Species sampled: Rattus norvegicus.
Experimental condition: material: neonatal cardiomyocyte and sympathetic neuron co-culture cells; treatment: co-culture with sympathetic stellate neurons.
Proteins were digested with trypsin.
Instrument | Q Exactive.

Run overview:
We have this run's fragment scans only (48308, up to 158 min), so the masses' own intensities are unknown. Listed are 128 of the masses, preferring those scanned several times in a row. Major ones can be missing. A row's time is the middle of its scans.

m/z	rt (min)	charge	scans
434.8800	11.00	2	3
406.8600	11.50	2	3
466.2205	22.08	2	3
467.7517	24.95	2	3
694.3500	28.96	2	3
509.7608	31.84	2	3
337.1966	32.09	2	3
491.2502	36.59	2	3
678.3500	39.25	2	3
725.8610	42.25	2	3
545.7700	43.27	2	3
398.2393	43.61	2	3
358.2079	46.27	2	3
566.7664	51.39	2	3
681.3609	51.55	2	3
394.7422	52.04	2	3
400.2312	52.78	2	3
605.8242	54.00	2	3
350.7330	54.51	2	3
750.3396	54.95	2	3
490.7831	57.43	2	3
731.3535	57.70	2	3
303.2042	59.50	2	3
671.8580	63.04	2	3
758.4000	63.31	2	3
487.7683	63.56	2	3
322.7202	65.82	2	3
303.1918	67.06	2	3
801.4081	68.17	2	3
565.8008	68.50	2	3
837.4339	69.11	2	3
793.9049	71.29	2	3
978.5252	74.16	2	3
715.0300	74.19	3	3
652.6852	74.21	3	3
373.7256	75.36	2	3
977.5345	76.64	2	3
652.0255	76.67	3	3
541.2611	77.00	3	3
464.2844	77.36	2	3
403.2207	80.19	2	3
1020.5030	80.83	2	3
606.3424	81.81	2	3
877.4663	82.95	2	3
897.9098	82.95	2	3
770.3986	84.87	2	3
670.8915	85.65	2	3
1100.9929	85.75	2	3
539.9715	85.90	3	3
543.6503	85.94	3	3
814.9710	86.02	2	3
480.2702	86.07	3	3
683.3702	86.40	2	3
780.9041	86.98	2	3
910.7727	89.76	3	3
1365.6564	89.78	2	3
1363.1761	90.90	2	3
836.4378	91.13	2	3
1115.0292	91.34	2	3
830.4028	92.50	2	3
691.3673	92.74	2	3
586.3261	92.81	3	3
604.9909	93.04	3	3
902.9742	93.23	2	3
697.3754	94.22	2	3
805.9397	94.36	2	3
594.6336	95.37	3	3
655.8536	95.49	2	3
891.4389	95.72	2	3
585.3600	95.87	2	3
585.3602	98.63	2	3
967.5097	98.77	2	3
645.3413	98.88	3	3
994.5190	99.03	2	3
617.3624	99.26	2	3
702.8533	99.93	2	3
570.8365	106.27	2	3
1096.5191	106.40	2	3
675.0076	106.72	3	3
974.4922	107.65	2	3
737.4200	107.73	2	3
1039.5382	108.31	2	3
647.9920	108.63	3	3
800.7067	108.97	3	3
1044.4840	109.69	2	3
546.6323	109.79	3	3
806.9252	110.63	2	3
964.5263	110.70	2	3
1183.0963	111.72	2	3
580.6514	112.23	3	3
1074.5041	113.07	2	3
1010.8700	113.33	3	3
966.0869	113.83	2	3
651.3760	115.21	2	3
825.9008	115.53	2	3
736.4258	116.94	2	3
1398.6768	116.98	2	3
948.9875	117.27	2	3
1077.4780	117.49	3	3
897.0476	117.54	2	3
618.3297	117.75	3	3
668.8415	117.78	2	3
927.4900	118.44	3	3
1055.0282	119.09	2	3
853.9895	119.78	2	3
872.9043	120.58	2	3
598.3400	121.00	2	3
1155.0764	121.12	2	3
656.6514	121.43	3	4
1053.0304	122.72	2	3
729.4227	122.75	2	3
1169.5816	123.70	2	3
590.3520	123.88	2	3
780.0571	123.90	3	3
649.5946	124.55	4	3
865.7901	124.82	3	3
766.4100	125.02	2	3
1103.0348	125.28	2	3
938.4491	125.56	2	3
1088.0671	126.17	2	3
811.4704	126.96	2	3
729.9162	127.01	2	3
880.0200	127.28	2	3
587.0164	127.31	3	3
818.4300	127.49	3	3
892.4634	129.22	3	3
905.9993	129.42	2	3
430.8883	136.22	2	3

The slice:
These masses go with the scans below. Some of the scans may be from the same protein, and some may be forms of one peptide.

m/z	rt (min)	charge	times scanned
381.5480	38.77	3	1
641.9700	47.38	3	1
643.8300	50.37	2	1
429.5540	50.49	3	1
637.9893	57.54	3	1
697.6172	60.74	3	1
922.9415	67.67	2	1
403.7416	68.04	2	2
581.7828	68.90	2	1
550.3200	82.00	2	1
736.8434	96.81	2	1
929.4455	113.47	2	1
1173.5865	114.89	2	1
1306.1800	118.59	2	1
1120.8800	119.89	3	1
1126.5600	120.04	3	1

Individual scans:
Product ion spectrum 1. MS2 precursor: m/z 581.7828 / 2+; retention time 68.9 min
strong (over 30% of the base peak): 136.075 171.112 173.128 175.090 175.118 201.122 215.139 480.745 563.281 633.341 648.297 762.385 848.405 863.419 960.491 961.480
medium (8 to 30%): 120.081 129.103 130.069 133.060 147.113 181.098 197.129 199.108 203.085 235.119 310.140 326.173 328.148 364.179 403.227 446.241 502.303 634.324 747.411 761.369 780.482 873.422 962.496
Fragment assignments:
ion	m/z
y1 +R	175.118
y3 +LD	403.227
y4 +V	502.303
y5 +M	633.341
y6 +E	762.385
y7 +T	863.419
y8 +P	960.491
y8++	480.745
b2 +MA	203.085
b8	873.422
a2	175.090
internal PTE-H2O	310.140
internal PTE	328.148
Sequence: MAPTEMVLDR (confidence 0.99)
From: Plasminogen activator inhibitor 1 (Serpine1, P20961)

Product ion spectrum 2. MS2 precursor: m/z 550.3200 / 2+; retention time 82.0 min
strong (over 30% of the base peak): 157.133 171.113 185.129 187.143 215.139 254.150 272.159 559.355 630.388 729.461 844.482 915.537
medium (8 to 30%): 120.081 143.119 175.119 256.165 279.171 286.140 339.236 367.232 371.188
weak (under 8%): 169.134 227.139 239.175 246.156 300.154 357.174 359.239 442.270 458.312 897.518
Fragment assignments:
ion	m/z
y1 +R	175.119
y2 +A	246.156
y3 +L	359.239
y4 +V	458.312
y5 +T	559.355
y6 +A	630.388
y7 +V	729.461
y8 +D	844.482
y9 +A	915.537
b2 +AL	185.129
b3 +A	256.165
b4 +D	371.188
y9-H2O	897.518
a2	157.133
internal VA-CO	143.119
internal VA	171.113
internal VAT-H2O	254.150
internal VAT	272.159
internal ADV	286.140
internal LAD	300.154
internal ADVA	357.174
Sequence: ALADVATVLAR (confidence 0.90)
From: Nicastrin (Ncstn, Q8CGU6)

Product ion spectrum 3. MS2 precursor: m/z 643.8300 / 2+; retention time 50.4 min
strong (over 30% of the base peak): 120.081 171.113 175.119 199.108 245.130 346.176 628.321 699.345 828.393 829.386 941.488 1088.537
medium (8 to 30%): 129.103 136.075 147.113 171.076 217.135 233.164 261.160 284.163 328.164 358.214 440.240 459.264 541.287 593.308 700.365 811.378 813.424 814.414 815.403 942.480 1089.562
Fragment assignments:
ion	m/z
y1 +R	175.119
y3 +HQ	440.240
y4 +T	541.287
y5 +S	628.321
y6 +A	699.345
y7 +E	828.393
y8 +L	941.488
y9 +F	1088.537
y10++ +P	593.308
b2 +TP	199.108
b3 +F	346.176
b4 +L	459.264
y7-NH3	811.378
b3-H2O	328.164
a2	171.113
internal PF-CO	217.135
internal FL-CO	233.164
internal PF	245.130
internal FL	261.160
internal PFL	358.214
imm(F)	120.081
Sequence: TPFLEASTHQR (confidence 0.99)
From: Plasminogen activator inhibitor 1 (Serpine1, P20961)

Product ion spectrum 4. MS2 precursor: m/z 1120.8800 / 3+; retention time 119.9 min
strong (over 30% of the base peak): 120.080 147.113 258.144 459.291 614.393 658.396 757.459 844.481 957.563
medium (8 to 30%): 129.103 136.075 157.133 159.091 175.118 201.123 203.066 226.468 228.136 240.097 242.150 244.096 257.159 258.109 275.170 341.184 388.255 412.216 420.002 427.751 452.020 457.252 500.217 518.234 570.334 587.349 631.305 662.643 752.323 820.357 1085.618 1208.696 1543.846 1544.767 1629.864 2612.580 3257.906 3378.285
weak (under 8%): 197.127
Fragment assignments:
ion	m/z
y1 +K	147.113
y2 +Q	275.170
y3 +L	388.255
y4 +A	459.291
y5 +Q	587.349
y6 +A	658.396
y7 +V	757.459
y8 +S	844.481
y9 +L	957.563
y10 +Q	1085.618
y14	1544.767
b5	518.234
b6 +I	631.305
y1-H2O	129.103
y2-H2O	257.159
y2-NH3	258.144
y5-NH3	570.334
b5-H2O	500.217
internal SL	201.123
internal SD	203.066
internal QE-H2O	240.097
internal QL	242.150
internal QE	258.109
imm(F)	120.080
Sequence: LGMTDIFSSTQADFTSLSDQEQLSVAQALQK as its M+1 isotope (confidence 0.85); or something else (confidence 0.15)
From: Plasminogen activator inhibitor 1 (Serpine1, P20961)

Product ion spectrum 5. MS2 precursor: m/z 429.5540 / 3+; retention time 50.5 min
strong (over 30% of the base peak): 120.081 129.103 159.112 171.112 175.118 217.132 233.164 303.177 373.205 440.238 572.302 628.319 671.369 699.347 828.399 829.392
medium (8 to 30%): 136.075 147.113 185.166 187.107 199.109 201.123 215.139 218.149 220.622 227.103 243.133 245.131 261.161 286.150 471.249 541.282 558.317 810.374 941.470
The same neutral mass as scan 3, at another charge and at about the same time. Shared peaks include that scan's b2, y1, y3, y4, y5, y6, y7 and y8.
Fragment assignments:
ion	m/z
y1 +R	175.118
y2 +Q	303.177
y3 +H	440.238
y3++	220.622
y4 +T	541.282
y5 +S	628.319
y6 +A	699.347
y7 +E	828.399
y8 +L	941.470
y8++	471.249
b2 +TP	199.109
y2-NH3	286.150
y7-H2O	810.374
a2	171.112
internal LE-CO	215.139
internal FL-CO	233.164
internal LE	243.133
internal FL	261.161
imm(F)	120.081
Sequence: TPFLEASTHQR (confidence 0.99)
From: Plasminogen activator inhibitor 1 (Serpine1, P20961)

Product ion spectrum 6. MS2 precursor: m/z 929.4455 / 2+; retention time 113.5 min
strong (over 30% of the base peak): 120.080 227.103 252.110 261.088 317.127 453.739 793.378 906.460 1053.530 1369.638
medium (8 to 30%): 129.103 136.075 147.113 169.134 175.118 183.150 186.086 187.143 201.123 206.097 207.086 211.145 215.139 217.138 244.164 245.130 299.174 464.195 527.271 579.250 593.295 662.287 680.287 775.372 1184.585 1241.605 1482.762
Fragment assignments:
ion	m/z
b2 +HN	252.110
b5 +PTE	579.250
b6 +T	680.287
b7 +I	793.378
b8 +L	906.460
b8++	453.739
b9 +F	1053.530
b9++	527.271
b10 +M	1184.585
b11 +G	1241.605
b12 +Q	1369.638
b13 +L	1482.762
y2-H2O	227.103
b6-H2O	662.287
b7-H2O	775.372
internal GQ	186.086
internal TI-CO	187.143
internal TI	215.139
internal LM-CO	217.138
internal LM	245.130
internal ME	261.088
internal MGQ	317.127
internal FMGQ	464.195
imm(F)	120.080
Sequence: HNPTETILFMGQLMEP (confidence 0.99)
From: Plasminogen activator inhibitor 1 (Serpine1, P20961)

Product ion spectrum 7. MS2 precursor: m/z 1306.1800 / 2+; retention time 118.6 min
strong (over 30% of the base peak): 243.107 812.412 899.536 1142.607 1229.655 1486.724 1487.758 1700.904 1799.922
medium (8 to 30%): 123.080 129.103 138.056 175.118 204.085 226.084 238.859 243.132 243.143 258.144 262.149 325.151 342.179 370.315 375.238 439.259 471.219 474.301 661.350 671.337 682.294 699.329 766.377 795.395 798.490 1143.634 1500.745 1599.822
Fragment assignments:
ion	m/z
y1 +R	175.118
y2 +S	262.149
y3 +L	375.238
y4 +V	474.301
y7 +PQV	798.490
y8 +T	899.536
y11 +GAD	1142.607
y12 +S	1229.655
y14 +EQ	1486.724
y15 +L	1599.822
y16 +T	1700.904
y17 +V	1799.922
b2 +NQ	243.107
b3 +V	342.179
b4 +E	471.219
b6 +DL	699.329
b7 +L	812.412
b2-NH3	226.084
b3-NH3	325.151
b6-NH3	682.294
b7-NH3	795.395
a6	671.337
internal LE	243.132
Sequence: NQVEDLLVTLEQSGADTPQVVLSR (confidence 0.99)
From: Nicastrin (Ncstn, Q8CGU6)

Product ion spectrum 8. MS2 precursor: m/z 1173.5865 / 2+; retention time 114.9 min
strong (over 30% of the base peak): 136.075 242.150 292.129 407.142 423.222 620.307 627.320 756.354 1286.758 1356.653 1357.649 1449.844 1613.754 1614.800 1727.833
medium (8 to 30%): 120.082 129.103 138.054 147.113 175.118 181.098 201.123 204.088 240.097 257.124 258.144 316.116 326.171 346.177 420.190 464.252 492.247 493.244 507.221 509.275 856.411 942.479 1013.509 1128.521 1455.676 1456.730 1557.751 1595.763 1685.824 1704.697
Fragment assignments:
ion	m/z
y1 +K	147.113
y3 +FE	423.222
y5 +GF	627.320
y6 +E	756.354
y9 +ASV	1013.509
y10 +D	1128.521
y12 +LD	1356.653
y13 +V	1455.676
y15 +GT	1613.754
b2 +IS	201.123
b4 +YQ	492.247
b5 +Q	620.307
y1-H2O	129.103
y2-H2O	258.144
y15-H2O	1595.763
b3-H2O	346.177
a4	464.252
internal QL	242.150
internal QQ	257.124
internal YQ	292.129
internal YQQ	420.190
internal SYQQ	507.221
imm(F)	120.082
imm(Y)	136.075
y12 iso1	1357.649
Sequence: ISYQQLGTVLDDASVEGFFEK (confidence 0.90)
From: Protein RRP5 homolog (Pdcd11, D3ZNI3)

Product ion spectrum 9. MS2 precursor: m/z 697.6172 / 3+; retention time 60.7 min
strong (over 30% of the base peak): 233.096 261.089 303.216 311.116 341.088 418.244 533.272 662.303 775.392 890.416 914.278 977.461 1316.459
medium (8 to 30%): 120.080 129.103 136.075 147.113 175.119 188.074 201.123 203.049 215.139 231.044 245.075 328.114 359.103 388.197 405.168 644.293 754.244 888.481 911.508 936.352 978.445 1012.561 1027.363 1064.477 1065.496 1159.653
Fragment assignments:
ion	m/z
y1 +K	147.113
y2 +R	303.216
y3 +D	418.244
y4 +D	533.272
y5 +E	662.303
y6 +L	775.392
y6++	388.197
y7 +D	890.416
y8 +S	977.461
y9 +S	1064.477
b2 +C[Pyro-carbamidomethyl]S	231.044
b3 +Q	359.103
b6 +EEH	754.244
b7 +C[Carbamidomethyl]	914.278
b8 +L	1027.363
b11 +SSD	1316.459
y1-H2O	129.103
y5-H2O	644.293
b3-H2O	341.088
a2	203.049
internal LS	201.123
internal ED	245.075
Sequence: C[Pyro-carbamidomethyl]SQEEHC[Carbamidomethyl]LSSDLEDDRK (confidence 0.75); or something else (confidence 0.25)
From: LIM and cysteine-rich domains protein 1 (Lmcd1, Q6AYF2), if the peptide is right

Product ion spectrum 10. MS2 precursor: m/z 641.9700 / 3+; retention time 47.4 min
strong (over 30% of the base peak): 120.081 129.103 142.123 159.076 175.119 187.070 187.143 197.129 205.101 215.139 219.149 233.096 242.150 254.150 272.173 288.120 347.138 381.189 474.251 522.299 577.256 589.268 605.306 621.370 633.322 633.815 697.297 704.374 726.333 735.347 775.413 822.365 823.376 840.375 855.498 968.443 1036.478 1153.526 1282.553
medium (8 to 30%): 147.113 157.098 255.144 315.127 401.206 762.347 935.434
Fragment assignments:
ion	m/z
y1 +R	175.119
y2 +P	272.173
y4 +AM	474.251
y5 +D	589.268
y6 +H	726.333
y7 +N	840.375
y8 +Q	968.443
y10 +GQ	1153.526
y10++	577.256
y11 +E	1282.553
y13++ +LQ	762.347
b2 +LT	215.139
b4 +GE	401.206
y2-NH3	255.144
y7-H2O	822.365
y12-NH3++	697.297
b2-H2O	197.129
b3-H2O	254.150
a2	187.143
internal TG	159.076
internal GE	187.070
internal LQ	242.150
internal TGE	288.120
internal QEG	315.127
y7-H2O iso1	823.376
Sequence: LTGELQEGQQNHDAMPR (confidence 0.99)
From: Golgi integral membrane protein 4 (Golim4, Q5BJK8)

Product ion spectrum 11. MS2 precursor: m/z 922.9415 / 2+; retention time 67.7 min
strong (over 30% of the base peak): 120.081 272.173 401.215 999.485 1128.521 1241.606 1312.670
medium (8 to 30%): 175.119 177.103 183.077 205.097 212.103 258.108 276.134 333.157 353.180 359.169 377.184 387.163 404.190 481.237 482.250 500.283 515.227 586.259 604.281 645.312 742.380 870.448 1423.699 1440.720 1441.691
Fragment assignments:
ion	m/z
y1 +R	175.119
y2 +P	272.173
y3 +E	401.215
y4 +V	500.283
y6 +NQ	742.380
y7 +Q	870.448
y8 +E	999.485
y9 +E	1128.521
y10 +L	1241.606
y11 +A	1312.670
y12 +Q	1440.720
b3 +EAG	258.108
b6 +FQA	604.281
y12-NH3	1423.699
b2-H2O	183.077
b4-H2O	387.163
b5-H2O	515.227
b6-H2O	586.259
internal GF-CO	177.103
internal GF	205.097
internal FQ	276.134
internal GFQ	333.157
internal AGFQ	404.190
imm(F)	120.081
Sequence: EAGFQALEEQNQVEPR (confidence 0.99)
From: Golgi integral membrane protein 4 (Golim4, Q5BJK8)

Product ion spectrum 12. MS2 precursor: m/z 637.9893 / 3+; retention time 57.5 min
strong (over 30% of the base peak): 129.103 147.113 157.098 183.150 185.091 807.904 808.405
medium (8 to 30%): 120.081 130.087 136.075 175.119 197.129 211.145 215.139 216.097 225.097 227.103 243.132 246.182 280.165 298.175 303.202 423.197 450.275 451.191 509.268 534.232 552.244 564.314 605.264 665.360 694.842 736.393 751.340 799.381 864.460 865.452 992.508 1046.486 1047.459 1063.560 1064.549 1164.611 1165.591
Fragment assignments:
ion	m/z
y1 +K	147.113
y2 +V	246.182
y3 +G	303.202
y4 +F	450.275
y5 +N	564.314
y6 +T	665.360
y7 +A	736.393
y8 +Q	864.460
y9 +Q	992.508
y10 +A	1063.560
y11 +T	1164.611
y13++ +SH	694.842
y15++ +PE	807.904
b2 +SP	185.091
b3 +L	298.175
y1-H2O	129.103
y1-NH3	130.087
y15-NH3++	799.381
b3-H2O	280.165
a2	157.098
internal PL-CO	183.150
internal PL	211.145
internal TN	216.097
internal SH	225.097
internal PE	227.103
internal PESH	451.191
internal PESHT	552.244
imm(F)	120.081
y15++ iso1	808.405
Sequence: SPLPESHTAQQATNFGVK (confidence 0.99)
From: Plasminogen activator inhibitor 1 (Serpine1, P20961)

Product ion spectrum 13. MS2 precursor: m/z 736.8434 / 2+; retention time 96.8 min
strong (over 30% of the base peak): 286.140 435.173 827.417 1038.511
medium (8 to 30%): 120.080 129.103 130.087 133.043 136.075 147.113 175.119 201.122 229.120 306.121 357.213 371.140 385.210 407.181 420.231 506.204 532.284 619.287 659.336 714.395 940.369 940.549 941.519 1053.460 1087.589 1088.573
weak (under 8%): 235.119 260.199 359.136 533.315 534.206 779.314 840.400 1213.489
Fragment assignments:
ion	m/z
y1 +K	147.113
y2 +I	260.199
y3 +C[Carbamidomethyl]	420.231
y4 +L	533.315
y6 +C[Carbamidomethyl]F	840.400
y8 +PT	1038.511
b3 +[Gln->pyro-Glu]-QWH	435.173
b7	940.369
b8 +L	1053.460
b9 +C[Carbamidomethyl]	1213.489
y1-H2O	129.103
y1-NH3	130.087
a3	407.181
internal PTC[Carbamidomethyl]	359.136
internal PTC[Carbamidomethyl]F	506.204
internal PTC[Carbamidomethyl]FL	619.287
imm(F)	120.080
imm(C(cam))	133.043
Sequence: [Gln->pyro-Glu]-QWHPTC[Carbamidomethyl]FLC[Carbamidomethyl]IK (confidence 0.99)
From: LIM and cysteine-rich domains protein 1 (Lmcd1, Q6AYF2)

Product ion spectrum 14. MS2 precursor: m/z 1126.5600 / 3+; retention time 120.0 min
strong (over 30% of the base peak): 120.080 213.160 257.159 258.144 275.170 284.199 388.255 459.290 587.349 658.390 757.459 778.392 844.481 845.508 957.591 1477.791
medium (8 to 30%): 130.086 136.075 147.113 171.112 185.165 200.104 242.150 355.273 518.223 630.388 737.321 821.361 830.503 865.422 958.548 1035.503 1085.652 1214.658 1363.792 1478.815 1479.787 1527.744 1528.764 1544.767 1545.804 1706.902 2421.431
Fragment assignments:
ion	m/z
y1 +K	147.113
y2 +Q	275.170
y3 +L	388.255
y4 +A	459.290
y5 +Q	587.349
y6 +A	658.390
y7 +V	757.459
y8 +S	844.481
y9 +L	957.591
y10 +Q	1085.652
y11 +E	1214.658
y14 +SDQ	1544.767
b2 +LG	171.112
y1-NH3	130.086
y2-H2O	257.159
y2-NH3	258.144
y14-NH3	1527.744
internal QA	200.104
internal QL	242.150
imm(F)	120.080
Sequence: LGM[Oxidation]TDIFSSTQADFTSLSDQEQLSVAQALQK as its M+2 isotope (confidence 0.85); or something else (confidence 0.15)
From: Plasminogen activator inhibitor 1 (Serpine1, P20961)

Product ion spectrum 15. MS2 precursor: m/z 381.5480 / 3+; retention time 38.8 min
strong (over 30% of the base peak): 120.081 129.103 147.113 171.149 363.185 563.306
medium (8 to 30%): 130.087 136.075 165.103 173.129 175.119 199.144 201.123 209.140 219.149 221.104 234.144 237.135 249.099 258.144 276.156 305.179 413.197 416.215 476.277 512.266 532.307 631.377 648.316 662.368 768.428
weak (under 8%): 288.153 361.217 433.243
Fragment assignments:
ion	m/z
y1 +K	147.113
y2 +S	234.144
y3 +A	305.179
y4 +Q	433.243
y5 +V	532.307
y6 +V	631.377
y7 +H	768.428
b4	512.266
y1-H2O	129.103
y1-NH3	130.087
y3-NH3	288.153
y4-NH3	416.215
y5-NH3++	258.144
a2	219.149
imm(F)	120.081
Sequence: VFQHVVQASK (confidence 0.99)
From: Plasminogen activator inhibitor 1 (Serpine1, P20961)

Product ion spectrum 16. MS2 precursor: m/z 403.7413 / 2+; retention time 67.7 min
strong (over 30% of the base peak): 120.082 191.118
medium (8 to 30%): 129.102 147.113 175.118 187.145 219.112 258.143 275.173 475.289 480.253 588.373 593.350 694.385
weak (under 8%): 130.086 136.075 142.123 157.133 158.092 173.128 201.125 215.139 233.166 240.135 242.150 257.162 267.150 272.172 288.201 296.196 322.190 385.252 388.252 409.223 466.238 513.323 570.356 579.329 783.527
Fragment assignments:
ion	m/z
y1 +K	147.113
y2 +Q	275.173
y3 +L	388.252
y4 +S	475.289
y5 +L	588.373
b2 +AF	219.112
y1-H2O	129.102
y1-NH3	130.086
y2-H2O	257.162
y2-NH3	258.143
y5-H2O	570.356
a2	191.118
internal LS-CO	173.128
internal LS	201.125
internal LQ	242.150
imm(F)	120.082
Sequence: AFLSLQK (confidence 0.99)
From: Protein RRP5 homolog (Pdcd11, D3ZNI3)

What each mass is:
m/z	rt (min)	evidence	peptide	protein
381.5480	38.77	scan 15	VFQHVVQASK	Serpine1
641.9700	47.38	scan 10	LTGELQEGQQNHDAMPR	Golim4
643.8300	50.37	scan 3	TPFLEASTHQR	Serpine1
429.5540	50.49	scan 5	TPFLEASTHQR	Serpine1
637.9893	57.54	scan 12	SPLPESHTAQQATNFGVK	Serpine1
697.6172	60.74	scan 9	C[Pyro-carbamidomethyl]SQEEHC[Carbamidomethyl]LSSDLEDDRK (uncertain)	Lmcd1, if the peptide is right
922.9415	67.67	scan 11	EAGFQALEEQNQVEPR	Golim4
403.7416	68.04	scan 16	AFLSLQK	Pdcd11
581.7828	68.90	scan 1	MAPTEMVLDR	Serpine1
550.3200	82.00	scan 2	ALADVATVLAR	Ncstn
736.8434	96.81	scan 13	[Gln->pyro-Glu]-QWHPTC[Carbamidomethyl]FLC[Carbamidomethyl]IK	Lmcd1
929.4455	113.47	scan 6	HNPTETILFMGQLMEP	Serpine1
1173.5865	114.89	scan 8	ISYQQLGTVLDDASVEGFFEK	Pdcd11
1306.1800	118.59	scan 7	NQVEDLLVTLEQSGADTPQVVLSR	Ncstn
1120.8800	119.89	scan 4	LGMTDIFSSTQADFTSLSDQEQLSVAQALQK as its M+1 isotope	Serpine1
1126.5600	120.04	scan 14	LGM[Oxidation]TDIFSSTQADFTSLSDQEQLSVAQALQK as its M+2 isotope	Serpine1

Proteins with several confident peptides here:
- Scans 1, 3, 4, 5, 6, 12, 14 and 15: 6 peptides of Plasminogen activator inhibitor 1 (Serpine1, P20961). These scans cover residues 24-51, 200-210, 316-346, 370-379 and 387-402 of its 402 residues.
- Scans 2 and 7: 2 peptides of Nicastrin (Ncstn, Q8CGU6). These scans cover residues 391-414 and 485-495 of its 708 residues.
- Scans 8 and 16: 2 peptides of Protein RRP5 homolog (Pdcd11, D3ZNI3). These scans cover residues 213-219 and 359-379 of its 1877 residues.
- Scans 10 and 11: 2 peptides of Golgi integral membrane protein 4 (Golim4, Q5BJK8). These scans cover residues 248-264 and 277-292 of its 653 residues.